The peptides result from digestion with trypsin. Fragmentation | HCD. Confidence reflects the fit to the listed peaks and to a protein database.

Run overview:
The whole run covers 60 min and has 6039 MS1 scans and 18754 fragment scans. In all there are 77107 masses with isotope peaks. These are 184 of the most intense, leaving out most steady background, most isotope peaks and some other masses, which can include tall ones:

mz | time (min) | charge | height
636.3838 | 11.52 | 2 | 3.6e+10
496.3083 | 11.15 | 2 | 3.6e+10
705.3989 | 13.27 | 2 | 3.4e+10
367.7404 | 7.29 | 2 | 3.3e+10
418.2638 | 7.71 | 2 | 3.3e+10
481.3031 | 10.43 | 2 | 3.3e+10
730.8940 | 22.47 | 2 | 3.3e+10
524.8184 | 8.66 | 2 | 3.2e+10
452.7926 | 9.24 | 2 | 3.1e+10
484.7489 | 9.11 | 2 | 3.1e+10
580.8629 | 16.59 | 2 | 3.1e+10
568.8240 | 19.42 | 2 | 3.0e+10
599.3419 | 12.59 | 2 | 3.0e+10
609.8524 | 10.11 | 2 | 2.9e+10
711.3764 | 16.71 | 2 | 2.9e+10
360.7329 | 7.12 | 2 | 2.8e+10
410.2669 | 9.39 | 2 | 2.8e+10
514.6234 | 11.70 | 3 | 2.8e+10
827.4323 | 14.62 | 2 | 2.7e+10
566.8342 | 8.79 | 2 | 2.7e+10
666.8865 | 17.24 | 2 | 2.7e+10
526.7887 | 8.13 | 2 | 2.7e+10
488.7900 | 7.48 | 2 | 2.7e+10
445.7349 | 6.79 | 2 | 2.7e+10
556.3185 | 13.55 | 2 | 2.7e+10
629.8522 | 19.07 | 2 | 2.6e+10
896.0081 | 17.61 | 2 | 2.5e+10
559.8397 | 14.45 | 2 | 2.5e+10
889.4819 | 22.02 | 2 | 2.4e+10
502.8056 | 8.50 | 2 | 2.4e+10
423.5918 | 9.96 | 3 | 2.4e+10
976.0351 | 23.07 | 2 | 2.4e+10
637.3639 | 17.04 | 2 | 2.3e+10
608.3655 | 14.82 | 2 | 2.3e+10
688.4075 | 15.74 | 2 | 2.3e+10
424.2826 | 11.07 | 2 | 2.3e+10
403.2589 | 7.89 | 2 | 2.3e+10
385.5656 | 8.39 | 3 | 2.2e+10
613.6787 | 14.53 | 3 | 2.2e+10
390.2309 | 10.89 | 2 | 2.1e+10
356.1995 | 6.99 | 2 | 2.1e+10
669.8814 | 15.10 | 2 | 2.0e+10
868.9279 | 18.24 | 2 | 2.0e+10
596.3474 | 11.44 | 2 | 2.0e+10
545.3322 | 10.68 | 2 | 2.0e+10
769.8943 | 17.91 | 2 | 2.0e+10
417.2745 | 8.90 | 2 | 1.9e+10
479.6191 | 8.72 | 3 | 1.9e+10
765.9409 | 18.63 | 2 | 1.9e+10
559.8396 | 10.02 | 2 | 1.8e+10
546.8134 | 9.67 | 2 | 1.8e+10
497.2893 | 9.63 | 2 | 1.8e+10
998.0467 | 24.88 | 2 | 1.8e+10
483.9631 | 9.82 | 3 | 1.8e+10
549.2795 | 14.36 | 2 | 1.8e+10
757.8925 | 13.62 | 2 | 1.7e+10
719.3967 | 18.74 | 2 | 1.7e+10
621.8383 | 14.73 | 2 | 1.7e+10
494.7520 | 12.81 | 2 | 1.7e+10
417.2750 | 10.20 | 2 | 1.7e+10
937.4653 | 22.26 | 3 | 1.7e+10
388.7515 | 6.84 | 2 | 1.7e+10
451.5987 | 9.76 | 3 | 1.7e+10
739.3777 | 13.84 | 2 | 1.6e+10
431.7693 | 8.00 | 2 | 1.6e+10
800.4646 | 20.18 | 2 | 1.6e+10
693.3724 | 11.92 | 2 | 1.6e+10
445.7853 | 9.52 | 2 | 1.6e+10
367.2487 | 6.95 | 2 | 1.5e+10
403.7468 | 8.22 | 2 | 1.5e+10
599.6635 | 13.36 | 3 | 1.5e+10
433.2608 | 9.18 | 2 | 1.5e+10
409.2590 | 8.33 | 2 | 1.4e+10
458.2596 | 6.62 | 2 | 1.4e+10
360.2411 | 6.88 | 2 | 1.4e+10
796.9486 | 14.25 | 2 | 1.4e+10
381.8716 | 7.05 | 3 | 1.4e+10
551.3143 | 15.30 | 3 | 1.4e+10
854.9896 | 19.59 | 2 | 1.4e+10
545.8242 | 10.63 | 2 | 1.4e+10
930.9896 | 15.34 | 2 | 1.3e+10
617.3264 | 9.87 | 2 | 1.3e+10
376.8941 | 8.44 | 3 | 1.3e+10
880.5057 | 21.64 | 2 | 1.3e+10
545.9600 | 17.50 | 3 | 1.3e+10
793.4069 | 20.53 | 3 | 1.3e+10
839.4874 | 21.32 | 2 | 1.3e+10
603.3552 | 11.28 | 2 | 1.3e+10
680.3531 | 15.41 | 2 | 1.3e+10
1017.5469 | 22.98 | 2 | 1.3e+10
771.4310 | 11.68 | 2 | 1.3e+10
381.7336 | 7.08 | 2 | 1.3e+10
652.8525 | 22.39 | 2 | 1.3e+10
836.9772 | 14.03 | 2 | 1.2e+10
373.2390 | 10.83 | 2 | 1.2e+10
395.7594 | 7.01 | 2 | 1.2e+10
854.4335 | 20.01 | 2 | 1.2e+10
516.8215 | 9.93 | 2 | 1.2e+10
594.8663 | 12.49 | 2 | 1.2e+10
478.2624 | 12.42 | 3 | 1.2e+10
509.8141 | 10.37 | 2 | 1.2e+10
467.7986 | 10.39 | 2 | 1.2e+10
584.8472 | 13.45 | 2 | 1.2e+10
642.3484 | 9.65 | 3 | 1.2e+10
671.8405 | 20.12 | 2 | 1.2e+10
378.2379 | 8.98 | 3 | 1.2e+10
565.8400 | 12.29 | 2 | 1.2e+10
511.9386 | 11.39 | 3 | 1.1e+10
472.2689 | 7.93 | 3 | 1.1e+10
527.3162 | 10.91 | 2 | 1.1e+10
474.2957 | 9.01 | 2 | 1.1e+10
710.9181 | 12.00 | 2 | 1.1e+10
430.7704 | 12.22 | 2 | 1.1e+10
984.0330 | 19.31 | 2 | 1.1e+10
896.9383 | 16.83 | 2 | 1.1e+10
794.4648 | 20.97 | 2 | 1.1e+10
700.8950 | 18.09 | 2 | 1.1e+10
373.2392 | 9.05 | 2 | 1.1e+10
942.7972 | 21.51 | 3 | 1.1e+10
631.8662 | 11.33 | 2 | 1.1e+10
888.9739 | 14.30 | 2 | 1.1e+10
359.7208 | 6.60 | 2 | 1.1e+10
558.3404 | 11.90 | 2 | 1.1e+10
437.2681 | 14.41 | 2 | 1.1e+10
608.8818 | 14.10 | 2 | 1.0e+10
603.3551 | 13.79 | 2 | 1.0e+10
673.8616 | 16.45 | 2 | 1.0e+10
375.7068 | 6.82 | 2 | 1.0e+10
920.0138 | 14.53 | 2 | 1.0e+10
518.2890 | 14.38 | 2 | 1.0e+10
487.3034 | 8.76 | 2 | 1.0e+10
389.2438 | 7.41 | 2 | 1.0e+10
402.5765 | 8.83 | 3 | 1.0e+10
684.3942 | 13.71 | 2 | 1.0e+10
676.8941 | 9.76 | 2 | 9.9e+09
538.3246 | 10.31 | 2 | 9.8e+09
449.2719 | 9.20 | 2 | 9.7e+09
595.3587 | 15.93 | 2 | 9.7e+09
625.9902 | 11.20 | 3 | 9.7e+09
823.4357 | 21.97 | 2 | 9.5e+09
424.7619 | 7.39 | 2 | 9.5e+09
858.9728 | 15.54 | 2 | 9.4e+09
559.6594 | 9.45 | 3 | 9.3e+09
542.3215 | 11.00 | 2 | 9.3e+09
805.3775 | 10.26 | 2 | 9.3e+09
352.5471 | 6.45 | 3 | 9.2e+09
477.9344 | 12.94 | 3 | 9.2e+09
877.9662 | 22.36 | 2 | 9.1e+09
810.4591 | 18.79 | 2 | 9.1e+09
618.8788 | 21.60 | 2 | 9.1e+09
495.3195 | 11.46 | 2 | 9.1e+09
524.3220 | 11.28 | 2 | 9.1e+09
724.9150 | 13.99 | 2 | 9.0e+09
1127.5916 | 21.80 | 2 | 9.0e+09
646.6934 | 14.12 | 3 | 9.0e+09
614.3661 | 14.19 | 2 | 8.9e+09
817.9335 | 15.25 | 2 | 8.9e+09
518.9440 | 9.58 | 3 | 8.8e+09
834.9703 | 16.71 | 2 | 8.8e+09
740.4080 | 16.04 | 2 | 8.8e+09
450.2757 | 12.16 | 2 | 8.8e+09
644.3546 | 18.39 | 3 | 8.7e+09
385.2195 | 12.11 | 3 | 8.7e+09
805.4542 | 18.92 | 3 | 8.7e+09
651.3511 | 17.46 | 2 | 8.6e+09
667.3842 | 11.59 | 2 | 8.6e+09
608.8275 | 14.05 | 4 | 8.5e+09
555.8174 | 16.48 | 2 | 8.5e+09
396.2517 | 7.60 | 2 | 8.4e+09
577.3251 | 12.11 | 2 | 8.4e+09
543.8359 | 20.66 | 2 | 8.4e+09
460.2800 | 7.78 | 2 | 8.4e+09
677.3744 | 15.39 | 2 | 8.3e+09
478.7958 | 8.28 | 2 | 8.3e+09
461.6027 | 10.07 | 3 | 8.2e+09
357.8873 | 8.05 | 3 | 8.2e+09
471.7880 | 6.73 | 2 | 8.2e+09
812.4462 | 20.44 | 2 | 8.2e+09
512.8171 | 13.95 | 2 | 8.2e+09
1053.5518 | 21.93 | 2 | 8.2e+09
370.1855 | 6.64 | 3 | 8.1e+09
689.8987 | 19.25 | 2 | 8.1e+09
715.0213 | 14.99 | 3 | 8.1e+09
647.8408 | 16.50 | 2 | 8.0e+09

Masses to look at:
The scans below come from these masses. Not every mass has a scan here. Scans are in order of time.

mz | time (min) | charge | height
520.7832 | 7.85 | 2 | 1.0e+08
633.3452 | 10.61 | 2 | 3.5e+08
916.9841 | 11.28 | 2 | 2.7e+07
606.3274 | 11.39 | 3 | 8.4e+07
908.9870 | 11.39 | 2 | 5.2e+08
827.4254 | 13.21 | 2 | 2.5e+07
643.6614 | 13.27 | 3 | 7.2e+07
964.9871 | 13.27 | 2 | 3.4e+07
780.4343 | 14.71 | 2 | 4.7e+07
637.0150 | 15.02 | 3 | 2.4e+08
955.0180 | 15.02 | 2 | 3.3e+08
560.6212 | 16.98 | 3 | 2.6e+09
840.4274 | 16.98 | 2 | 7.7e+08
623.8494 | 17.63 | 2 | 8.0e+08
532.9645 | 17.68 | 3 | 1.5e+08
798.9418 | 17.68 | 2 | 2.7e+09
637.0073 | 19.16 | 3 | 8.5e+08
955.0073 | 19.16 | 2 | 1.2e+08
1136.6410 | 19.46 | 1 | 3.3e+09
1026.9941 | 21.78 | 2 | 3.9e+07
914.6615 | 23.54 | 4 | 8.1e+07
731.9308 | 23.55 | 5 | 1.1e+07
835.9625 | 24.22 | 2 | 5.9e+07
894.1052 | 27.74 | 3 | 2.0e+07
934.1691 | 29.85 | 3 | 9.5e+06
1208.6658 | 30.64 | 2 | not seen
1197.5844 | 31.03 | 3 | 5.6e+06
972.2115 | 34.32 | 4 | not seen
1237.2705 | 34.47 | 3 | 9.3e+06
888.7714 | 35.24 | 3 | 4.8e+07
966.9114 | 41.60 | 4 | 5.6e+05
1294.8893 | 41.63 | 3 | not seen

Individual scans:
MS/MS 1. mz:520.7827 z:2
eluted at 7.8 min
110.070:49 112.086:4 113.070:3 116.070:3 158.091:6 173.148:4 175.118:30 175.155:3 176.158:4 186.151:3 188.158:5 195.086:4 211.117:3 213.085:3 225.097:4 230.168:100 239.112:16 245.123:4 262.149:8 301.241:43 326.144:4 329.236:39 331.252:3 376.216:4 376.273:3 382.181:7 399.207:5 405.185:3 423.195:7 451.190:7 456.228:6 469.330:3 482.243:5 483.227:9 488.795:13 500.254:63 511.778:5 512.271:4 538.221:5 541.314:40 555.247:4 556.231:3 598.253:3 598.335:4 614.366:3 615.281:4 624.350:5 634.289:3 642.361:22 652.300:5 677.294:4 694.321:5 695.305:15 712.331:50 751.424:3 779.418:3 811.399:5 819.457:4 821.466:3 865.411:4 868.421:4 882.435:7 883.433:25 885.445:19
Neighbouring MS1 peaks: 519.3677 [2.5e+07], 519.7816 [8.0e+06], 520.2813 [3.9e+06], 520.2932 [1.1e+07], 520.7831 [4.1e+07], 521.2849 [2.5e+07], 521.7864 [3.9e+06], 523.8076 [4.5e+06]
What each peak is: 175.118 y1 +R; 262.149 y2 +S; 399.207 y3 +H; 500.254 y4 +T; 615.281 y5 +D; 712.331 y6 +P; 329.236 b1 +(tmt)-V; 541.314 b3 +PD; 642.361 b4 +T; 779.418 b5 +H; 158.091 y1-17; 245.123 y2-17; 382.181 y3-17; 482.243 y4-18; 483.227 y4-17; 598.253 y5-17; 694.321 y6-18; 695.305 y6-17; 624.350 b4-18; 301.241 a1; 614.366 a4; 751.424 a5; 511.778 parent-18^2; 512.271 parent-17^2; 211.117 internal TH-28; 213.085 internal PD; 225.097 internal HS; 239.112 internal TH; 326.144 internal THS; 451.190 internal PDTH; 538.221 internal PDTHS; 110.070 Imm-H; 112.086 Imm-R-17; 230.168 intact tag
Candidate sequences:
1. (tmt)-VPDTHSR: high, 99%

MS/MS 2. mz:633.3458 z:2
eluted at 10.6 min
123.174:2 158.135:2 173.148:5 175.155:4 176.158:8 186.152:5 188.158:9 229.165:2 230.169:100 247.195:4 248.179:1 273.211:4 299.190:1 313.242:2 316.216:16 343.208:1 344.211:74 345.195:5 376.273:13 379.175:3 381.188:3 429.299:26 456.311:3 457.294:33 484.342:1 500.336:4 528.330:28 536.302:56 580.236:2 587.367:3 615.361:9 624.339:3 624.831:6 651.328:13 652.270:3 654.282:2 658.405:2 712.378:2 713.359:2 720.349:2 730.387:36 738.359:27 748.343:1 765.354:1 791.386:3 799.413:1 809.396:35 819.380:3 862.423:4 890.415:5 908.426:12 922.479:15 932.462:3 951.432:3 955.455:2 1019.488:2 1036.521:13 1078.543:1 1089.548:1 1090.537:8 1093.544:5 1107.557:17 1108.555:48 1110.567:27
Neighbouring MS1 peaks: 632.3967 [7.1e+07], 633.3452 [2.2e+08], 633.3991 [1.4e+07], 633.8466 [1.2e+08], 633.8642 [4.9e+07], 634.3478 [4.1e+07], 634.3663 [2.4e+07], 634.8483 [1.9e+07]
What each peak is: 376.273 y1 +K(tmt); 536.302 y2 +C(cam); 651.328 y3 +D; 738.359 y4 +S; 809.396 y5 +A; 922.479 y6 +I; 344.211 b1 +(tmt)-N; 457.294 b2 +I; 528.330 b3 +A; 615.361 b4 +S; 730.387 b5 +D; 890.415 b6 +C(cam); 720.349 y4-18; 791.386 y5-18; 712.378 b5-18; 713.359 b5-17; 316.216 a1; 429.299 a2; 500.336 a3; 587.367 a4; 862.423 a6; 624.339 parent-18^2; 624.831 parent-17^2; 230.169 intact tag
Candidate sequences:
1. (tmt)-NIASDC(cam)K(tmt): high, 99%

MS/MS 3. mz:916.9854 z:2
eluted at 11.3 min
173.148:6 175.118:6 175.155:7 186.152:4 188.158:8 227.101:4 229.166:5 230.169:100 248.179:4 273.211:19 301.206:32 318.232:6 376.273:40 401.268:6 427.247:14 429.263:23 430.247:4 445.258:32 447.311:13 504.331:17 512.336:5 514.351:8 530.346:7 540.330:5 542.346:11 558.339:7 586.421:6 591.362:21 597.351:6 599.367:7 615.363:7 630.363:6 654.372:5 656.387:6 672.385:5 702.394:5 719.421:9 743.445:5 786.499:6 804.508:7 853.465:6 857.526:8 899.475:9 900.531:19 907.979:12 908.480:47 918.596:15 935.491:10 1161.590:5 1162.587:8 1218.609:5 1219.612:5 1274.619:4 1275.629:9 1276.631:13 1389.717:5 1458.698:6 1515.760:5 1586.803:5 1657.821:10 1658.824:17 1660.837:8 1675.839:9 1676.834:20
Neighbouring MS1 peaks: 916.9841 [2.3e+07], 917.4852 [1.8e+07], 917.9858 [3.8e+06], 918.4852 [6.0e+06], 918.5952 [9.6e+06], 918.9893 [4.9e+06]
What each peak is: -
Candidate sequences: unknown

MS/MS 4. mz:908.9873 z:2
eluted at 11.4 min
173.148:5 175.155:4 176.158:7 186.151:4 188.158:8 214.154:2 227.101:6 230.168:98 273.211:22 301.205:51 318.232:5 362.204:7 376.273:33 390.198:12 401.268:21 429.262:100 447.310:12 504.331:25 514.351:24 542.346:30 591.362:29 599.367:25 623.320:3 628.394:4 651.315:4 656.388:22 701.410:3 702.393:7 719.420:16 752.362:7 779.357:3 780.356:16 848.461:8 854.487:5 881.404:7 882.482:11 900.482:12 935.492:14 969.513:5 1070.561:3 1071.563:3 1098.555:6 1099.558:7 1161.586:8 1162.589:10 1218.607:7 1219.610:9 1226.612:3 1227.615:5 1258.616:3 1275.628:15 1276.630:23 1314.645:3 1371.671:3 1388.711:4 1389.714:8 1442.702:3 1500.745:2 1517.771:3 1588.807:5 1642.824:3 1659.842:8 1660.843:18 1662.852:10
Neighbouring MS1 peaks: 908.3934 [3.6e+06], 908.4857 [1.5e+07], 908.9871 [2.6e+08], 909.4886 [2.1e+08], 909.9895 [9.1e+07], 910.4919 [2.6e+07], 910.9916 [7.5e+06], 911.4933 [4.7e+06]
What each peak is: 376.273 y1 +K(tmt); 447.310 y2 +A; 504.331 y3 +G; 591.362 y4 +S; 719.420 y5 +Q; 848.461 y6 +E; 935.492 y7 +S; 1161.586 y9 +PE; 1218.607 y10 +G; 1275.628 y11 +G; 1388.711 y12 +I; 301.205 b1 +(tmt)-A; 429.262 b2 +Q; 542.346 b3 +I; 599.367 b4 +G; 656.388 b5 +G; 882.482 b7 +PE; 969.513 b8 +S; 1098.555 b9 +E; 1226.612 b10 +Q; 701.410 y5-18; 702.393 y5-17; 273.211 a1; 401.268 a2; 514.351 a3; 628.394 a5; 854.487 a7; 1070.561 a9; 900.482 parent-17^2; 227.101 internal PE; 230.168 intact tag; 1071.563 a9+i; 1099.558 b9+i; 1162.589 y9+i; 1219.610 y10+i
Candidate sequences:
1. (tmt)-AQIGGPESEQSGAK(tmt): high, 99%

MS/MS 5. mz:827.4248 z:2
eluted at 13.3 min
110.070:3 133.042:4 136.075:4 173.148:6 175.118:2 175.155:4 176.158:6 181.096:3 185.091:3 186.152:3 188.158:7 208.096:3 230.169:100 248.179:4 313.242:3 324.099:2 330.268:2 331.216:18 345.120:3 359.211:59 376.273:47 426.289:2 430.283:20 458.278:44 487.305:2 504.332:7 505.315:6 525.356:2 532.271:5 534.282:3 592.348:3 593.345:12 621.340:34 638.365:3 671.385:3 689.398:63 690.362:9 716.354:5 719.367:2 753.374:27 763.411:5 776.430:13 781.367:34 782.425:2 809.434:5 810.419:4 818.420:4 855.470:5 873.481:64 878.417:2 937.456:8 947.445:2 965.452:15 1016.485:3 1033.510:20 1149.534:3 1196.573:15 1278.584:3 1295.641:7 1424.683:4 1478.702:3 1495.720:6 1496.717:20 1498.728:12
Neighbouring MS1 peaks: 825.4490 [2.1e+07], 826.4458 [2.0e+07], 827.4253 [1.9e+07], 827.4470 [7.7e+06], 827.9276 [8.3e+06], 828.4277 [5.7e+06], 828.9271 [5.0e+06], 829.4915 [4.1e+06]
What each peak is: 376.273 y1 +K(tmt); 505.315 y2 +E; 592.348 y3 +S; 689.398 y4 +P; 776.430 y5 +S; 873.481 y6 +P; 1033.510 y7 +C(cam); 1196.573 y8 +Y; 1295.641 y9 +V; 359.211 b1 +(tmt)-E; 458.278 b2 +V; 621.340 b3 +Y; 781.367 b4 +C(cam); 878.417 b5 +P; 965.452 b6 +S; 1149.534 b8 +PS; 1278.584 b9 +E; 487.305 y2-18; 671.385 y4-18; 855.470 y6-18; 1016.485 y7-17; 947.445 b6-18; 331.216 a1; 430.283 a2; 593.345 a3; 753.374 a4; 937.456 a6; 818.420 parent-18^2; 185.091 internal PS; 324.099 internal YC(cam); 345.120 internal C(cam)PS; 133.042 Imm-C(cam); 136.075 Imm-Y; 230.169 intact tag
Candidate sequences:
1. (tmt)-EVYC(cam)PSPSEK(tmt): high, 99%

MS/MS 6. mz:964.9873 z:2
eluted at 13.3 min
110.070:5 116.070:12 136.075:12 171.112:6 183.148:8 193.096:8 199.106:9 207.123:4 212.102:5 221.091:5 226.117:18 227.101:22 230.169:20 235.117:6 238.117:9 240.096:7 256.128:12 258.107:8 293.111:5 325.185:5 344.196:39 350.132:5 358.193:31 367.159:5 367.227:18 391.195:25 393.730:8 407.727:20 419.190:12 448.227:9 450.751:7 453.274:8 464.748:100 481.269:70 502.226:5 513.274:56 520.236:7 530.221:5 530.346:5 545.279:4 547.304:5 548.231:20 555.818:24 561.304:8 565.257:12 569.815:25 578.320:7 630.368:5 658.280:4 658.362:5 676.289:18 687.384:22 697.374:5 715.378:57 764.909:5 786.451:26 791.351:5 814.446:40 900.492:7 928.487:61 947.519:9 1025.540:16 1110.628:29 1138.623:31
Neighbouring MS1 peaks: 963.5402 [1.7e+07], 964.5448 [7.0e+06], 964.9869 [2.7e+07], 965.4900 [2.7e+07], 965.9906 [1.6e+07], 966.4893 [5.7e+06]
What each peak is: 116.070 y1 +P; 791.351 y7; 367.227 b1 +(tmt)-H; 481.269 b2 +N; 578.320 b3 +P; 715.378 b4 +H; 814.446 b5 +V; 928.487 b6 +N; 1025.540 b7 +P; 513.274 b7^2; 1138.623 b8 +L; 569.815 b8^2; 697.374 b11^2 +PTG; 226.117 y2-18; 227.101 y2-17; 676.289 y6-18; 453.274 a2; 687.384 a4; 786.451 a5; 900.492 a6; 1110.628 a8; 171.112 internal PT-28; 193.096 internal GY-28; 199.106 internal PT; 207.123 internal PH-28; 212.102 internal NP; 221.091 internal GY; 235.117 internal PH; 238.117 internal PTG-18; 240.096 internal EQ-18; 256.128 internal PTG; 258.107 internal EQ; 293.111 internal YE; 325.185 internal NPL; 350.132 internal GYE; 419.190 internal PTGY; 448.227 internal NPHV; 545.279 internal PHVNP; 548.231 internal PTGYE; 658.362 internal PHVNPL; 110.070 Imm-H; 136.075 Imm-Y; 230.169 intact tag
Candidate sequences:
1. (tmt)-HNPHVNPLPTGYEQP: high, 99%

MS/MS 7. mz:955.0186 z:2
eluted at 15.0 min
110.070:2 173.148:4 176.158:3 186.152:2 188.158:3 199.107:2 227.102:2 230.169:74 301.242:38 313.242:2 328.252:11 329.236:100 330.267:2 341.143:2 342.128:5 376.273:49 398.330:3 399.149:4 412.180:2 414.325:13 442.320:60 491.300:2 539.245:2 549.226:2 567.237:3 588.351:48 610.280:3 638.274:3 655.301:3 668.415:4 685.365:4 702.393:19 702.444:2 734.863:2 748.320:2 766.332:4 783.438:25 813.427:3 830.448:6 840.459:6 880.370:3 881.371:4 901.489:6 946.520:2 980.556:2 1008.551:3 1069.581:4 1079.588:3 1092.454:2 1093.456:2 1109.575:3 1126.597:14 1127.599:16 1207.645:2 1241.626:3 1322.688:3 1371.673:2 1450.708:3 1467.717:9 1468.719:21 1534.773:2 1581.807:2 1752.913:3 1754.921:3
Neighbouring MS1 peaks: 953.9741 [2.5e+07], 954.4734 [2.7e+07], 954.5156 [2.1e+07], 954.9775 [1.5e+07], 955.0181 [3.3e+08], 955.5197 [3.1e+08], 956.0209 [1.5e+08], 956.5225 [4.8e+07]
What each peak is: 376.273 y1 +K(tmt); 491.300 y2 +D; 588.351 y3 +P; 702.393 y4 +N; 830.448 y5 +Q; 901.489 y6 +A; 1069.581 y8 +PA; 1126.597 y9 +G; 1241.626 y10 +D; 1467.717 y12 +PE; 329.236 b1 +(tmt)-V; 442.320 b2 +I; 668.415 b4 +PE; 783.438 b5 +D; 840.459 b6 +G; 1008.551 b8 +PA; 1079.588 b9 +A; 1207.645 b10 +Q; 685.365 y4-17; 813.427 y5-17; 1109.575 y9-17; 301.242 a1; 414.325 a2; 980.556 a8; 199.107 internal PE-28; 227.102 internal PE; 341.143 internal DGPA; 342.128 internal PED; 399.149 internal PEDG; 567.237 internal PEDGPA; 230.169 intact tag; 1127.599 y9+i
Candidate sequences:
1. (tmt)-VIPEDGPAAQNPDK(tmt): high, 99%

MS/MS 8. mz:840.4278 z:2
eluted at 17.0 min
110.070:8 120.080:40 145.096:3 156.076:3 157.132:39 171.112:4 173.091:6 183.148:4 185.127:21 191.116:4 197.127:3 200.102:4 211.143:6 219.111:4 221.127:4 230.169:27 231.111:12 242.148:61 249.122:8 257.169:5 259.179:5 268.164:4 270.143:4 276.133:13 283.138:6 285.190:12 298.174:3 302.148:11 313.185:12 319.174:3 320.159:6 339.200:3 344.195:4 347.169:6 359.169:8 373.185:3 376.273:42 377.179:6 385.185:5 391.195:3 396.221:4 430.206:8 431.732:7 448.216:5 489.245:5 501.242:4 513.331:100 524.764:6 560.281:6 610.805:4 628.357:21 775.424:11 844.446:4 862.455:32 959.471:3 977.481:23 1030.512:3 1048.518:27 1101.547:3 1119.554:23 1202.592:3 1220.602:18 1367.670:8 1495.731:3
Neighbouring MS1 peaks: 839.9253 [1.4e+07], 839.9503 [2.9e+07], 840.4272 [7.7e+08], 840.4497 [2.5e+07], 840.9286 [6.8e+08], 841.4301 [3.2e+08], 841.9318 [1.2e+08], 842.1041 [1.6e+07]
What each peak is: 376.273 y1 +K(tmt); 513.331 y2 +H; 628.357 y3 +D; 775.424 y4 +F; 862.455 y5 +S; 977.481 y6 +D; 1048.518 y7 +A; 524.764 y7^2; 1119.554 y8 +A; 560.281 y8^2; 1220.602 y9 +T; 610.805 y9^2; 1367.670 y10 +F; 1495.731 y12 +GA; 185.127 b2 +AI; 242.148 b3 +G; 313.185 b4 +A; 844.446 y5-18; 959.471 y6-18; 1030.512 y7-18; 1101.547 y8-18; 1202.592 y9-18; 157.132 a2; 285.190 a4; 145.096 internal TA-28; 171.112 internal IG; 173.091 internal TA; 191.116 internal AF-28; 219.111 internal AF; 221.127 internal FT-28; 231.111 internal FT-18; 249.122 internal FT; 276.133 internal GAF; 302.148 internal AFT-18; 320.159 internal AFT; 377.179 internal GAFT; 391.195 internal AFTA; 110.070 Imm-H; 120.080 Imm-F; 230.169 intact tag
Candidate sequences:
1. AIGAFTAADSFDHK(tmt): high, 99%

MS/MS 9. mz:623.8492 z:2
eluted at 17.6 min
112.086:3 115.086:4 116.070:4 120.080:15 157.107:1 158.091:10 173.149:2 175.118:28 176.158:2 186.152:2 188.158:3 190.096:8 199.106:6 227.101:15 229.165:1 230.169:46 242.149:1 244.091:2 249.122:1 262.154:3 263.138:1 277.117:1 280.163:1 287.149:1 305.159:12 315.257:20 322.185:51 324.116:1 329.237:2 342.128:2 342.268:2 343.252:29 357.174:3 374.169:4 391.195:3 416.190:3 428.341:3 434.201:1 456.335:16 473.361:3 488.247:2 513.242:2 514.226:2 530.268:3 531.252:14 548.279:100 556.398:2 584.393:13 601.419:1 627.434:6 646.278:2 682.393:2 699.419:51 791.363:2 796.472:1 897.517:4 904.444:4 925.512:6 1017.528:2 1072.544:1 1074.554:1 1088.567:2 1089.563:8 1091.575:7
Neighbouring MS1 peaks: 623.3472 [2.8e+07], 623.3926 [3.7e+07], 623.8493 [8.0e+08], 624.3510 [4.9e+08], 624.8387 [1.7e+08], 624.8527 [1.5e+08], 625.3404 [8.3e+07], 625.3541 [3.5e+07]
What each peak is: 175.118 y1 +R; 322.185 y2 +F; 548.279 y4 +PE; 791.363 y6 +QD; 904.444 y7 +I; 343.252 b1 +(tmt)-I; 456.335 b2 +I; 584.393 b3 +Q; 699.419 b4 +D; 796.472 b5 +P; 925.512 b6 +E; 157.107 y1-18; 158.091 y1-17; 305.159 y2-17; 434.201 y3-17; 530.268 y4-18; 531.252 y4-17; 646.278 y5-17; 682.393 b4-17; 315.257 a1; 428.341 a2; 556.398 a3; 897.517 a6; 199.106 internal PE-28; 227.101 internal PE; 242.149 internal IQ; 244.091 internal QD; 249.122 internal EF-28; 277.117 internal EF; 324.116 internal DPE-18; 342.128 internal DPE; 357.174 internal IQD; 374.169 internal PEF; 112.086 Imm-R-17; 120.080 Imm-F; 230.169 intact tag
Candidate sequences:
1. (tmt)-IIQDPEFR: high, 99%

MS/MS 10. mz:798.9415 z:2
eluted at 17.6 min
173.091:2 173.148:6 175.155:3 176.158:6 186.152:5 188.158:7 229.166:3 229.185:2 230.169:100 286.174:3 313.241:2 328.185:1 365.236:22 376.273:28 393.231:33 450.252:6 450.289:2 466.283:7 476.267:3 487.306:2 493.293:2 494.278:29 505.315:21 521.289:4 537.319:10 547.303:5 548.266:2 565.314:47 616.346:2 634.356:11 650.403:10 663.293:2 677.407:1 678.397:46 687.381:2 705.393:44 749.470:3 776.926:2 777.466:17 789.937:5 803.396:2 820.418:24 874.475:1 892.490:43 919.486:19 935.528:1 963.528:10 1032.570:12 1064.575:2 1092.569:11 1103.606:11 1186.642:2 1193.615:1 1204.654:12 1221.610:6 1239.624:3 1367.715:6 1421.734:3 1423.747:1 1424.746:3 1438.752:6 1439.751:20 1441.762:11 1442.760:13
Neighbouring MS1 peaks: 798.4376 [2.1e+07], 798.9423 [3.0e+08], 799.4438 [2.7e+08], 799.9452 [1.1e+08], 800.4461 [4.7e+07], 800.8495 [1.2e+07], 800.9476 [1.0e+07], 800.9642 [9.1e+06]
What each peak is: 376.273 y1 +K(tmt); 505.315 y2 +E; 634.356 y3 +E; 705.393 y4 +A; 820.418 y5 +D; 919.486 y6 +V; 1032.570 y7 +L; 1103.606 y8 +A; 1204.654 y9 +T; 393.231 b1 +(tmt)-Y; 494.278 b2 +T; 565.314 b3 +A; 678.397 b4 +L; 777.466 b5 +V; 892.490 b6 +D; 963.528 b7 +A; 1092.569 b8 +E; 1221.610 b9 +E; 487.306 y2-18; 616.346 y3-18; 687.381 y4-18; 803.396 y5-17; 1186.642 y9-18; 476.267 b2-18; 547.303 b3-18; 874.475 b6-18; 365.236 a1; 466.283 a2; 537.319 a3; 650.403 a4; 749.470 a5; 935.528 a7; 1064.575 a8; 1193.615 a9; 789.937 parent-18^2; 173.091 internal TA; 286.174 internal TAL; 328.185 internal LVD; 230.169 intact tag
Candidate sequences:
1. (tmt)-YTALVDAEEK(tmt): high, 99%

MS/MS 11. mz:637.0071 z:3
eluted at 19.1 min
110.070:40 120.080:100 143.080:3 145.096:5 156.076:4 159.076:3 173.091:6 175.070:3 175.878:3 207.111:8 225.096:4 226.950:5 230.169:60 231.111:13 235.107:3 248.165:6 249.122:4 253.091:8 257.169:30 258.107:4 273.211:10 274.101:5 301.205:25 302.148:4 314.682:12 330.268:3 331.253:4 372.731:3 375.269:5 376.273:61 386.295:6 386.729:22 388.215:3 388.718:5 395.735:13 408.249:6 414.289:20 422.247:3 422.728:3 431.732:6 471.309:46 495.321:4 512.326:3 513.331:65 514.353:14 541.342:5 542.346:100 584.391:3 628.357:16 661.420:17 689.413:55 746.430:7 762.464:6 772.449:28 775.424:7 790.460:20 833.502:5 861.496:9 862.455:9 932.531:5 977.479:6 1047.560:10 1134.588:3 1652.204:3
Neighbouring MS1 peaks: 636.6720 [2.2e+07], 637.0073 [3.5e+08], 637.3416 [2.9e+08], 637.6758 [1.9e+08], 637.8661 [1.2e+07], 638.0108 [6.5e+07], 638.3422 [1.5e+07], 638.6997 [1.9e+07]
Compared with scan 8, the neutral mass is about 229.16 Da heavier. The peaks in common include that scan's y1, y2, y3, y4, y5 and y6. Shifted by that mass: scan 8's b2 to 414.289, b3 to 471.309, b4 to 542.346.
What each peak is: 376.273 y1 +K(tmt); 513.331 y2 +H; 257.169 y2^2; 628.357 y3 +D; 314.682 y3^2; 775.424 y4 +F; 388.215 y4^2; 862.455 y5 +S; 431.732 y5^2; 977.479 y6 +D; 301.205 b1 +(tmt)-A; 414.289 b2 +I; 471.309 b3 +G; 542.346 b4 +A; 689.413 b5 +F; 790.460 b6 +T; 861.496 b7 +A; 932.531 b8 +A; 1047.560 b9 +D; 1134.588 b10 +S; 495.321 y2-18; 422.728 y5-18^2; 772.449 b6-18; 273.211 a1; 386.295 a2; 514.353 a4; 661.420 a5; 762.464 a6; 833.502 a7; 143.080 internal AA; 145.096 internal TA-28; 173.091 internal TA; 207.111 internal SF-28; 225.096 internal DH-28; 231.111 internal FT-18; 235.107 internal SF; 249.122 internal FT; 253.091 internal DH; 258.107 internal AAD; 274.101 internal ADS; 110.070 Imm-H; 120.080 Imm-F; 230.169 intact tag
Candidate sequences:
1. (tmt)-AIGAFTAADSFDHK(tmt): high, 99%

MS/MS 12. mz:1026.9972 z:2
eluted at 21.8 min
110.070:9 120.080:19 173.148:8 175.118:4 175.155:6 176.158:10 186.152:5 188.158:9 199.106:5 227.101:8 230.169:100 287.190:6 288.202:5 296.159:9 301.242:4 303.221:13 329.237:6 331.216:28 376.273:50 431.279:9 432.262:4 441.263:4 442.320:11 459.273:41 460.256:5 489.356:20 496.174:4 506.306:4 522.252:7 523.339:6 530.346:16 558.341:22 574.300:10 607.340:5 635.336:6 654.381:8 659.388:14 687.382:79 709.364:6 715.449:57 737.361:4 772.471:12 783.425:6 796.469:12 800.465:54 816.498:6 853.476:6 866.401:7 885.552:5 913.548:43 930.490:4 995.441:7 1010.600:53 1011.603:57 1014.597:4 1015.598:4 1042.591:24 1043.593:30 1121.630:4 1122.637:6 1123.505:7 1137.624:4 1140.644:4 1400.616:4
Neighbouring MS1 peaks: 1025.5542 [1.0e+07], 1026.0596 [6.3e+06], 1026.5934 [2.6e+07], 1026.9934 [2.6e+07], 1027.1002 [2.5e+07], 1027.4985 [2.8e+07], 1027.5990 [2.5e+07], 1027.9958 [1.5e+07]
What each peak is: 376.273 y1 +K(tmt); 523.339 y2 +F; 654.381 y3 +M; 783.425 y4 +E; 930.490 y5 +F; 331.216 b1 +(tmt)-T; 460.256 b2 +E; 574.300 b3 +N; 737.361 b4 +Y; 866.401 b5 +E; 995.441 b6 +E; 1123.505 b7 +Q; 303.221 a1; 432.262 a2; 709.364 a4; 120.080 Imm-F; 230.169 intact tag
Candidate sequences:
1. (tmt)-TENYEEQFEMFK(tmt): high, 99%

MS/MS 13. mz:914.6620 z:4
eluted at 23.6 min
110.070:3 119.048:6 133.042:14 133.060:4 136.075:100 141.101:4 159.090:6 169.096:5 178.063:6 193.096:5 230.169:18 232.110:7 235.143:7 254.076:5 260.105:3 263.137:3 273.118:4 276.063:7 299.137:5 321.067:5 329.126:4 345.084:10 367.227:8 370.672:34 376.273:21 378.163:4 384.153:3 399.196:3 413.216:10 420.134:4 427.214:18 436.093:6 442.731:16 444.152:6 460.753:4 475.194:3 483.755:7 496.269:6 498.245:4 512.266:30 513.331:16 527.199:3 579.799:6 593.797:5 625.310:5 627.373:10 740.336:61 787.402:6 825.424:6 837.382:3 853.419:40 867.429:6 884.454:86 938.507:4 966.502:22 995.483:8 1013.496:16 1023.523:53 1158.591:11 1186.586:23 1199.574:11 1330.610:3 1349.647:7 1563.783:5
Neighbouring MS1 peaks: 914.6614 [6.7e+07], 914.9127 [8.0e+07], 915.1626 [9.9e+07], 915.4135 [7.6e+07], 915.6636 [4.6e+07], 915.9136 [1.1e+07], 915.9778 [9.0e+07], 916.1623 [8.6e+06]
What each peak is: 376.273 y1 +K(tmt); 513.331 y2 +H; 627.373 y3 +N; 787.402 y4 +C(cam); 263.137 y4^3; 884.454 y5 +P; 442.731 y5^2; 1013.496 y6 +E; 1199.574 y7 +W; 1330.610 y8 +M; 837.382 y12^2; 367.227 b1 +(tmt)-H; 496.269 b2 +E; 625.310 b3 +E; 740.336 b4 +D; 370.672 b4^2; 853.419 b5 +L; 427.214 b5^2; 966.502 b6 +L; 483.755 b6^2; 1023.523 b7 +G; 512.266 b7^2; 1186.586 b8 +Y; 593.797 b8^2; 1349.647 b9 +Y; 867.429 y5-17; 995.483 y6-18; 498.245 y6-18^2; 825.424 a5; 938.507 a6; 1158.591 a8; 232.110 internal C(cam)V-28; 260.105 internal C(cam)V; 273.118 internal GTN; 276.063 internal DC(cam); 321.067 internal C(cam)C(cam); 378.163 internal YVD; 384.153 internal GYY; 420.134 internal C(cam)C(cam)V; 436.093 internal DC(cam)C(cam); 110.070 Imm-H; 133.042 Imm-C(cam); 136.075 Imm-Y; 159.090 Imm-W; 230.169 intact tag
Candidate sequences:
1. (tmt)-HEEDLLGYYVDC(cam)C(cam)VAGTNMWEPC(cam)NHK(tmt): high, 99%

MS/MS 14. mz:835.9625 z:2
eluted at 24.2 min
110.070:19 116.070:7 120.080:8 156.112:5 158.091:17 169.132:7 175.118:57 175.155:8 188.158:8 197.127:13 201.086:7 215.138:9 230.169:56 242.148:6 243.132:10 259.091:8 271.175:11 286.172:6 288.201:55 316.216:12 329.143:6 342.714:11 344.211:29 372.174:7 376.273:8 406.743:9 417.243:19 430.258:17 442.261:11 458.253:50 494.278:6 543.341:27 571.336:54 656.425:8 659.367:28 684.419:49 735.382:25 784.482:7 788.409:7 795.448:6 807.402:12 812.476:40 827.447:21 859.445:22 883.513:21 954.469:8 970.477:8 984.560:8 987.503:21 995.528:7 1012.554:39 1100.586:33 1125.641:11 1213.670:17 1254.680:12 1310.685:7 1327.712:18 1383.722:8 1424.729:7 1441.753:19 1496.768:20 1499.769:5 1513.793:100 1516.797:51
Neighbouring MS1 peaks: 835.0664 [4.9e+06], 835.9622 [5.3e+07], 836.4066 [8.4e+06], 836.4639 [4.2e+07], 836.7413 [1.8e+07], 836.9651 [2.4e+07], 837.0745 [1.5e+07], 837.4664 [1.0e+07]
What each peak is: 175.118 y1 +R; 288.201 y2 +L; 417.243 y3 +E; 659.367 y5 +LE; 788.409 y6 +E; 859.445 y7 +A; 987.503 y8 +Q; 1100.586 y9 +L; 1213.670 y10 +L; 1327.712 y11 +N; 344.211 b1 +(tmt)-N; 458.253 b2 +N; 571.336 b3 +L; 684.419 b4 +L; 812.476 b5 +Q; 883.513 b6 +A; 1012.554 b7 +E; 1125.641 b8 +L; 1254.680 b9 +E; 1383.722 b10 +E; 158.091 y1-17; 271.175 y2-17; 970.477 y8-17; 1310.685 y11-17; 795.448 b5-17; 995.528 b7-17; 316.216 a1; 430.258 a2; 543.341 a3; 656.425 a4; 784.482 a5; 984.560 a7; 827.447 parent-17^2; 201.086 internal AE; 215.138 internal EL-28; 242.148 internal LQ; 243.132 internal EL; 259.091 internal EE; 329.143 internal QAE; 372.174 internal ELE; 230.169 intact tag
Candidate sequences:
1. (tmt)-NNLLQAELEELR: high, 99%

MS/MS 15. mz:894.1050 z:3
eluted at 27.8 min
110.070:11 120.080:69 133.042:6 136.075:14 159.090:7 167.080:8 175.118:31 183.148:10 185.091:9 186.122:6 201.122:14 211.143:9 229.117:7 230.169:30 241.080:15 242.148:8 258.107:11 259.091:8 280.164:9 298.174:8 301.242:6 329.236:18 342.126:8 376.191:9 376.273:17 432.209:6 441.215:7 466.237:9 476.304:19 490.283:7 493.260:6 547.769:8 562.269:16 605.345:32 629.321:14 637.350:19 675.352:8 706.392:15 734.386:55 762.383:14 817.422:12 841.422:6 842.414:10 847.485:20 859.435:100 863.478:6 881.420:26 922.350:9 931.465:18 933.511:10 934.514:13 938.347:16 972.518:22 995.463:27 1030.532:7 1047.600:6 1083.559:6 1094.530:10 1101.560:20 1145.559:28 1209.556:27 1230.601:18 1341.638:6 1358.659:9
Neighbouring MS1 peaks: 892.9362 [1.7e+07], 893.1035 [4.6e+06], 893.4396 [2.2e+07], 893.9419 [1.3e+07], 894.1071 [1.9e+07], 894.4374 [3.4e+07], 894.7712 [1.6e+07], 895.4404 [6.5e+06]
What each peak is: 175.118 y1 +R; 376.191 y3 +NS; 562.269 y4 +W; 675.352 y5 +L; 762.383 y6 +S; 859.435 y7 +P; 972.518 y8 +L; 1101.560 y9 +E; 1230.601 y10 +E; 1358.659 y11 +Q; 329.236 b1 +(tmt)-V; 476.304 b2 +F; 605.345 b3 +E; 734.386 b4 +E; 881.420 b5 +M(ox); 995.463 b6 +N; 1094.530 b7 +V; 1209.556 b8 +D; 841.422 y7-18; 842.414 y7-17; 1083.559 y9-18; 1341.638 y11-17; 817.422 b5-64; 931.465 b6-64; 1030.532 b7-64; 1145.559 b8-64; 301.242 a1; 706.392 a4; 167.080 internal PS-18; 183.148 internal LP-28; 185.091 internal PS; 201.122 internal SL; 211.143 internal LP; 229.117 internal DL; 241.080 internal EE-18; 242.148 internal LQ; 258.107 internal QE; 259.091 internal EE; 280.164 internal LPS-18; 298.174 internal LPS; 120.080 Imm-F; 159.090 Imm-W; 230.169 intact tag
Candidate sequences:
1. (tmt)-VFEEM(ox)NVDLQEELPSLWNSR: high, 99%

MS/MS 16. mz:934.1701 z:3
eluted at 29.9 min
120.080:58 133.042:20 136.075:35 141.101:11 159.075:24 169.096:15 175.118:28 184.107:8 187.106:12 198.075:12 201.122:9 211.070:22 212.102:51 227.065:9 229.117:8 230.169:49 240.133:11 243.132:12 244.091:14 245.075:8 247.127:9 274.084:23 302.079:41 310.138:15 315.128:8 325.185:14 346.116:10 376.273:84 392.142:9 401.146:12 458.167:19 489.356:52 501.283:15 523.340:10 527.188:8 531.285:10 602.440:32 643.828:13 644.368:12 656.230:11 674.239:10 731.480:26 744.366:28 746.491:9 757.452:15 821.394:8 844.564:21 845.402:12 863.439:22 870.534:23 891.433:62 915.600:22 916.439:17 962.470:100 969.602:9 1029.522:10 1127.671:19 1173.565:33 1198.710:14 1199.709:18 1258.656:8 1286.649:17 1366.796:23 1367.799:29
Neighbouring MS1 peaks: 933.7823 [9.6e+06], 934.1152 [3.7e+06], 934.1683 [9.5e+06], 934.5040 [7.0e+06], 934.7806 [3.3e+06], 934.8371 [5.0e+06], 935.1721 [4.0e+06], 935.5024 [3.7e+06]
What each peak is: 376.273 y1 +K(tmt); 489.356 y2 +L; 602.440 y3 +L; 731.480 y4 +E; 844.564 y5 +L; 915.600 y6 +A; 501.283 b3 +(tmt)-VGD; 744.366 b6 +EGG; 891.433 b7 +F; 962.470 b8 +A; 1173.565 b10 +PN; 1286.649 b11 +I; 863.439 a7; 1258.656 a11; 244.091 internal EGG; 315.128 internal NEA; 325.185 internal PNI; 120.080 Imm-F; 230.169 intact tag
Candidate sequences:
1. (tmt)-VGDEGGFAPNILENNEALELLK(tmt): high, 99%

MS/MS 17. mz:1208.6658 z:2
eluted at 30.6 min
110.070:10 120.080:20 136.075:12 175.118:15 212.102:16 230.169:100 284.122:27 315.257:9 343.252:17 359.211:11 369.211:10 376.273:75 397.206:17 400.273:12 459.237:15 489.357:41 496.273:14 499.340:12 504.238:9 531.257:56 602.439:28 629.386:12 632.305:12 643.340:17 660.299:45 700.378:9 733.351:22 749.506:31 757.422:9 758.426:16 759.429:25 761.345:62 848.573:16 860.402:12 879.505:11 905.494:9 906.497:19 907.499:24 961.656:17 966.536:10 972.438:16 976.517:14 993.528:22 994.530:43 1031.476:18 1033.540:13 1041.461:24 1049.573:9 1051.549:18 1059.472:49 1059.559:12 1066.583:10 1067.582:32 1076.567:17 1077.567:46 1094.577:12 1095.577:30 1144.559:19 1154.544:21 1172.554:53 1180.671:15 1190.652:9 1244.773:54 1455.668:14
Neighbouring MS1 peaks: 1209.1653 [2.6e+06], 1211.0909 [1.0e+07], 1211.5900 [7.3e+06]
What each peak is: 376.273 y1 +K(tmt); 489.357 y2 +I; 602.439 y3 +I; 749.506 y4 +F; 848.573 y5 +V; 961.656 y6 +I; 1244.773 y9 +PAD; 359.211 b1 +(tmt)-E; 531.257 b3 +GD; 660.299 b4 +E; 761.345 b5 +T; 972.438 b7 +PN; 1059.472 b8 +S; 1172.554 b9 +I; 1455.668 b12 +PAD; 1041.461 b8-18; 1154.544 b9-18; 632.305 a4; 733.351 a5; 1031.476 a8; 1144.559 a9; 212.102 internal PN; 284.122 internal PAD; 369.211 internal SIPA; 397.206 internal IPAD; 496.273 internal PADIV; 643.340 internal PADIVF; 120.080 Imm-F; 230.169 intact tag
Candidate sequences:
1. (tmt)-EGDETPNSIPADIVFIIK(tmt): high, 99%

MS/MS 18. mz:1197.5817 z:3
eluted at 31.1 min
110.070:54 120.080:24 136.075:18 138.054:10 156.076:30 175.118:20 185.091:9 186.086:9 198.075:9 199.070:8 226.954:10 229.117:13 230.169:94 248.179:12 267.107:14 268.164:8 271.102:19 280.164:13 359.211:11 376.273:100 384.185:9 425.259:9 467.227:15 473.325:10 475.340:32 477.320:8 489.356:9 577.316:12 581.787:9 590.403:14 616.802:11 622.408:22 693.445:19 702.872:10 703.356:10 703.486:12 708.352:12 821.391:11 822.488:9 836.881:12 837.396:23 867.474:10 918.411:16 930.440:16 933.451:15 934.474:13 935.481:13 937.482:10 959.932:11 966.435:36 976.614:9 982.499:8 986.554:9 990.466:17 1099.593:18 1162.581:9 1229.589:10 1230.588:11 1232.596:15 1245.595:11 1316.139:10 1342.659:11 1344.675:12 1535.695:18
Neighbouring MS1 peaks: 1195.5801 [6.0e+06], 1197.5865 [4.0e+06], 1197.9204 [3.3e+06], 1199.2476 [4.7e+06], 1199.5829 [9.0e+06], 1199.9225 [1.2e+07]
What each peak is: 376.273 y1 +K(tmt); 489.356 y2 +I; 590.403 y3 +T; 703.486 y4 +L; 976.614 y7 +SSV; 703.356 b4; 990.466 b7 +GTE; 1535.695 b12; 836.881 b13^2 +H; 918.411 b14^2 +Y; 959.932 b15-18^2; 110.070 Imm-H; 120.080 Imm-F; 136.075 Imm-Y; 230.169 intact tag
Candidate sequences:
1. (tmt)-WATDGTEITTDDHYTVETDSFSSVLTIK(tmt): fairly high, 90%

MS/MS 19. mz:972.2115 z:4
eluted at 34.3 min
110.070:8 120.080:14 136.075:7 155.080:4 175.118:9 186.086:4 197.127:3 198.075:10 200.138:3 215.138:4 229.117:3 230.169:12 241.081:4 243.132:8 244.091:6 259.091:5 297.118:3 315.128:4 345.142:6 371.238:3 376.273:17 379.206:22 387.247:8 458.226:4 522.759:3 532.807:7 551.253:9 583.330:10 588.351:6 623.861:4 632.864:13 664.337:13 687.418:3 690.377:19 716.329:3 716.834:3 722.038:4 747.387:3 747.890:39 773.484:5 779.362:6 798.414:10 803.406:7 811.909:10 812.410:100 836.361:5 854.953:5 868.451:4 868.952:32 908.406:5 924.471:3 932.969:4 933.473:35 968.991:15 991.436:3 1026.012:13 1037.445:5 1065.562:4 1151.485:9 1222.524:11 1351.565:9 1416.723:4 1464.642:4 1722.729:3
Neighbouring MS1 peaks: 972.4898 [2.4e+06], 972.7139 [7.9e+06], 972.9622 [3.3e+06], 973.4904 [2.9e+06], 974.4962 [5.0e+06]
What each peak is: 175.118 y1 +R; 379.206 y3 +GF; 551.253 y5 +GD; 664.337 y6 +I; 779.362 y7 +D; 908.406 y8 +E; 1037.445 y9 +E; 1151.485 y10 +N; 1222.524 y11 +A; 1351.565 y12 +E; 1464.642 y13 +I; 1722.729 y15 +EE; 773.484 b3 +(tmt)-K(tmt)AD; 387.247 b3^2; 532.807 b5^2 +YQ; 583.330 b6^2 +T; 632.864 b7^2 +V; 690.377 b8^2 +D; 747.890 b9^2 +D; 812.410 b10^2 +E; 868.952 b11^2 +I; 933.473 b12^2 +E; 968.991 b13^2 +A; 1026.012 b14^2 +N; 623.861 b7-18^2; 803.406 b10-18^2; 924.471 b12-18^2; 186.086 internal AN; 215.138 internal EI-28; 229.117 internal DI; 241.081 internal EE-18; 243.132 internal EI; 244.091 internal NE; 259.091 internal EE; 297.118 internal EAN-18; 315.128 internal EAN; 120.080 Imm-F; 136.075 Imm-Y; 230.169 intact tag
Candidate sequences:
1. (tmt)-K(tmt)ADYQTVDDEIEANIEEIEANEEDIGDGFR: high, 99%

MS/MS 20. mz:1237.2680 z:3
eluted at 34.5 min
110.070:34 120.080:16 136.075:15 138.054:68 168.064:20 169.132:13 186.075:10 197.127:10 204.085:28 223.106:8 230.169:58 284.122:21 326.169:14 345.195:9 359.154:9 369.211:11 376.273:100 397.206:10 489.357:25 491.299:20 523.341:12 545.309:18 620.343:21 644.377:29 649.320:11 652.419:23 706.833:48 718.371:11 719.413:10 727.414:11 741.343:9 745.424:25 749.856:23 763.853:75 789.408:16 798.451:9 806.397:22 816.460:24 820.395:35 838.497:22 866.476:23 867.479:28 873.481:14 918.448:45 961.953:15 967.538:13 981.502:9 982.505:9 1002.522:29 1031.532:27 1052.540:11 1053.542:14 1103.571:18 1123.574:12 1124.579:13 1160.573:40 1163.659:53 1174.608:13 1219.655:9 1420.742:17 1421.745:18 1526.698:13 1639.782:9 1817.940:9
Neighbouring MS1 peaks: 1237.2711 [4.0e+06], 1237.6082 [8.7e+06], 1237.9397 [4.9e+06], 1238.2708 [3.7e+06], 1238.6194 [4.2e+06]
What each peak is: 376.273 y1 +K(tmt); 489.357 y2 +L; 652.419 y3 +Y; 838.497 y4 +W; 967.538 y5 +E; 1163.659 y7 +PV; 345.195 b1 +(tmt)-D; 545.309 b3 +VT; 644.377 b4 +V; 745.424 b5 +T; 816.460 b6 +A; 873.481 b7 +G; 1002.522 b8 +E; 1103.571 b9 +T; 1174.608 b10 +A; 727.414 b5-18; 798.451 b6-18; 326.169 internal DIP; 359.154 internal TAGE; 120.080 Imm-F; 136.075 Imm-Y; 230.169 intact tag
Candidate sequences:
1. (tmt)-DVTVTAGETATFDC(cam)ELSYEDIPVEWYLK(tmt): high, 99%

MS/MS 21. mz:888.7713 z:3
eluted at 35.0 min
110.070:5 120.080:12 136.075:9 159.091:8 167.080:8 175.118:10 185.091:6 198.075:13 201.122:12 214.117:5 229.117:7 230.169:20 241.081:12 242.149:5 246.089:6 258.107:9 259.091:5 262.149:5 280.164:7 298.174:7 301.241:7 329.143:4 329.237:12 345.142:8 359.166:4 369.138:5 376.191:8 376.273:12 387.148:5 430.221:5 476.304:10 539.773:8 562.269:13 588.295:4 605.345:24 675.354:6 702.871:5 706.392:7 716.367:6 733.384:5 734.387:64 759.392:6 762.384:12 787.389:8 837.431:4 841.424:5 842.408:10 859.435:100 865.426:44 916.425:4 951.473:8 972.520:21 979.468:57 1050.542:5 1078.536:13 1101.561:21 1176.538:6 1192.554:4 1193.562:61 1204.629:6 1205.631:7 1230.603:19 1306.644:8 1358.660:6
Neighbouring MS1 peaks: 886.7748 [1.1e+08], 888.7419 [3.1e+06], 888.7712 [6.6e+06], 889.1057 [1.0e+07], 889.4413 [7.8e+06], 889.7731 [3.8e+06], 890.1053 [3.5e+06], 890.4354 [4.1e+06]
Compared with scan 15, the neutral mass is about 16.00 Da lighter. The peaks in common include scan 15's y4, y5, y6, y7, y8, y9, y10 and y11. Moved by the same mass: scan 15's b5 to 865.426, b6 to 979.468, b7 to 1078.536, b8 to 1193.562.
What each peak is: 175.118 y1 +R; 262.149 y2 +S; 376.191 y3 +N; 562.269 y4 +W; 675.354 y5 +L; 762.384 y6 +S; 859.435 y7 +P; 430.221 y7^2; 972.520 y8 +L; 1101.561 y9 +E; 1230.603 y10 +E; 1358.660 y11 +Q; 329.237 b1 +(tmt)-V; 476.304 b2 +F; 605.345 b3 +E; 734.387 b4 +E; 865.426 b5 +M; 979.468 b6 +N; 1078.536 b7 +V; 1193.562 b8 +D; 1306.644 b9 +L; 359.166 y3-17; 841.424 y7-18; 842.408 y7-17; 1176.538 b8-17; 301.241 a1; 706.392 a4; 837.431 a5; 951.473 a6; 1050.542 a7; 167.080 internal PS-18; 185.091 internal PS; 201.122 internal SL; 214.117 internal NV; 229.117 internal DL; 241.081 internal EE-18; 242.149 internal LQ; 246.089 internal MN; 258.107 internal QE; 259.091 internal EE; 280.164 internal LPS-18; 298.174 internal LPS; 329.143 internal NVD; 369.138 internal QEE-18; 387.148 internal QEE; 120.080 Imm-F; 159.091 Imm-W; 230.169 intact tag
Candidate sequences:
1. (tmt)-VFEEMNVDLQEELPSLWNSR: high, 99%

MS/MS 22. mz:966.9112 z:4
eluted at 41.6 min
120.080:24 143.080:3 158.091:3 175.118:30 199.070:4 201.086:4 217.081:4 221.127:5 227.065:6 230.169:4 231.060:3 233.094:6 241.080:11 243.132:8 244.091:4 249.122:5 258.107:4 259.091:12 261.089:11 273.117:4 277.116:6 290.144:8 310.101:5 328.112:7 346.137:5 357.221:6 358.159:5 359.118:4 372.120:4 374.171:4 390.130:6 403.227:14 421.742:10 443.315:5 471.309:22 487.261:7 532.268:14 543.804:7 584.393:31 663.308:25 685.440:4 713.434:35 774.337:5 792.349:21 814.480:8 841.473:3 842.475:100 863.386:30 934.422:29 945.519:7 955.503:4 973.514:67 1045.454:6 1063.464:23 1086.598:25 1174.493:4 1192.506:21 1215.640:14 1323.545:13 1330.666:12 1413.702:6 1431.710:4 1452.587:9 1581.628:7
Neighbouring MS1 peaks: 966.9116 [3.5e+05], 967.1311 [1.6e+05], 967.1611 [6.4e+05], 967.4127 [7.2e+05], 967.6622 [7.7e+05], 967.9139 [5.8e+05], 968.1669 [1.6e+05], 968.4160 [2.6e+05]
What each peak is: 175.118 y1 +R; 290.144 y2 +D; 403.227 y3 +I; 532.268 y4 +E; 663.308 y5 +M; 792.349 y6 +E; 863.386 y7 +A; 934.422 y8 +A; 1063.464 y9 +E; 1192.506 y10 +E; 1323.545 y11 +M; 1452.587 y12 +E; 1581.628 y13 +E; 471.309 b3 +(tmt)-AGI; 584.393 b4 +I; 713.434 b5 +E; 842.475 b6 +E; 973.514 b7 +M; 1086.598 b8 +L; 1215.640 b9 +E; 1330.666 b10 +D; 1431.710 b11 +T; 158.091 y1-17; 273.117 y2-17; 774.337 y6-18; 1045.454 y9-18; 1174.493 y10-18; 955.503 b7-18; 1413.702 b11-18; 443.315 a3; 685.440 a5; 814.480 a6; 945.519 a7; 143.080 internal AA; 199.070 internal DT-18; 201.086 internal EA; 217.081 internal DT; 221.127 internal TF-28; 231.060 internal DD; 233.094 internal EM-28; 241.080 internal EE-18; 243.132 internal IE; 244.091 internal DQ; 249.122 internal TF; 258.107 internal QE; 259.091 internal EE; 261.089 internal EM; 277.116 internal FE; 358.159 internal LED; 359.118 internal DDQ; 372.120 internal EEM-18; 374.171 internal EML; 390.130 internal EEM; 120.080 Imm-F; 230.169 intact tag
Candidate sequences:
1. (tmt)-AGIIEEMLEDTFESMDDQEEMEEAAEMEIDR: high, 99%

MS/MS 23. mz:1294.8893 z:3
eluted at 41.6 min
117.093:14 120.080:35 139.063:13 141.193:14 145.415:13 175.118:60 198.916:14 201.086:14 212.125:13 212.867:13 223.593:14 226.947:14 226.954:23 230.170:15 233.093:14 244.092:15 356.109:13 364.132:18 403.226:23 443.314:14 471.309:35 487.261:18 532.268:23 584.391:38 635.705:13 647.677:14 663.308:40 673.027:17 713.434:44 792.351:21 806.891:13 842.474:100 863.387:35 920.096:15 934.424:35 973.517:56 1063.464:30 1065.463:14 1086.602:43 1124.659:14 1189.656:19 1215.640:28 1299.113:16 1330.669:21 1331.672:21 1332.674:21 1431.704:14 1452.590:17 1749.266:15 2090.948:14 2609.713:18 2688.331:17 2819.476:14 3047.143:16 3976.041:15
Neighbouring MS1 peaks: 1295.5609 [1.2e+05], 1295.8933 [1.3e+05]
What each peak is: 175.118 y1 +R; 403.226 y3 +ID; 532.268 y4 +E; 663.308 y5 +M; 792.351 y6 +E; 863.387 y7 +A; 934.424 y8 +A; 1063.464 y9 +E; 1452.590 y12 +EME; 471.309 b3 +(tmt)-AGI; 584.391 b4 +I; 713.434 b5 +E; 842.474 b6 +E; 973.517 b7 +M; 1086.602 b8 +L; 1215.640 b9 +E; 1330.669 b10 +D; 1431.704 b11 +T; 443.314 a3; 201.086 internal EA; 244.092 internal DQ; 120.080 Imm-F; 230.170 intact tag; 1331.672 b10+i; 1332.674 b10+2i
Candidate sequences:
1. (tmt)-AGIIEEMLEDTFESM(ox)DDQEEMEEAAEMEIDR with an M+2 precursor: medium, 80%
2. (tmt)-AGIIEEMLEDTFESMDDQEEM(ox)EEAAEMEIDR with an M+2 precursor: very low, 5%

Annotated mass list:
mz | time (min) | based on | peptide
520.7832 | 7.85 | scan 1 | (tmt)-VPDTHSR
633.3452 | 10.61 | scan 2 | (tmt)-NIASDC(cam)K(tmt)
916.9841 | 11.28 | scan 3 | unknown
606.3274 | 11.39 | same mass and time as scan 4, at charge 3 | (tmt)-AQIGGPESEQSGAK(tmt)
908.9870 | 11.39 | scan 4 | (tmt)-AQIGGPESEQSGAK(tmt)
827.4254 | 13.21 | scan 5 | (tmt)-EVYC(cam)PSPSEK(tmt)
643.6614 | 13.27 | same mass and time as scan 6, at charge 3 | (tmt)-HNPHVNPLPTGYEQP
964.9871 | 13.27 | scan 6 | (tmt)-HNPHVNPLPTGYEQP
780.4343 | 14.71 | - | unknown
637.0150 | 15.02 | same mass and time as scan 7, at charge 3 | (tmt)-VIPEDGPAAQNPDK(tmt)
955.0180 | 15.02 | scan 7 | (tmt)-VIPEDGPAAQNPDK(tmt)
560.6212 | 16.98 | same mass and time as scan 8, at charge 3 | AIGAFTAADSFDHK(tmt)
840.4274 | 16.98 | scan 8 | AIGAFTAADSFDHK(tmt)
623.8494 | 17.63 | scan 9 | (tmt)-IIQDPEFR
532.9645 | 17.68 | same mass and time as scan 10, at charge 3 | (tmt)-YTALVDAEEK(tmt)
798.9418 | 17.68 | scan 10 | (tmt)-YTALVDAEEK(tmt)
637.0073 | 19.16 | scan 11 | (tmt)-AIGAFTAADSFDHK(tmt)
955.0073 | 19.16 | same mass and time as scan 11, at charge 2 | (tmt)-AIGAFTAADSFDHK(tmt)
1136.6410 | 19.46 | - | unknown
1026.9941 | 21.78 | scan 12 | (tmt)-TENYEEQFEMFK(tmt)
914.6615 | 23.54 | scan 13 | (tmt)-HEEDLLGYYVDC(cam)C(cam)VAGTNMWEPC(cam)NHK(tmt)
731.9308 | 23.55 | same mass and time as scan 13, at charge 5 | (tmt)-HEEDLLGYYVDC(cam)C(cam)VAGTNMWEPC(cam)NHK(tmt)
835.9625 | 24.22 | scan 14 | (tmt)-NNLLQAELEELR
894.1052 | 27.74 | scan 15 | (tmt)-VFEEM(ox)NVDLQEELPSLWNSR
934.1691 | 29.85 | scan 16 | (tmt)-VGDEGGFAPNILENNEALELLK(tmt)
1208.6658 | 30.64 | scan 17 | (tmt)-EGDETPNSIPADIVFIIK(tmt)
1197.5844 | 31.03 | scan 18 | (tmt)-WATDGTEITTDDHYTVETDSFSSVLTIK(tmt)
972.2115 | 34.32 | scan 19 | (tmt)-K(tmt)ADYQTVDDEIEANIEEIEANEEDIGDGFR
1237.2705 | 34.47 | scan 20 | (tmt)-DVTVTAGETATFDC(cam)ELSYEDIPVEWYLK(tmt)
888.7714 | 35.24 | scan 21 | (tmt)-VFEEMNVDLQEELPSLWNSR
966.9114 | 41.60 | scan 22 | (tmt)-AGIIEEMLEDTFESMDDQEEMEEAAEMEIDR
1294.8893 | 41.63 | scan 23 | (tmt)-AGIIEEMLEDTFESM(ox)DDQEEMEEAAEMEIDR with an M+2 precursor (site uncertain)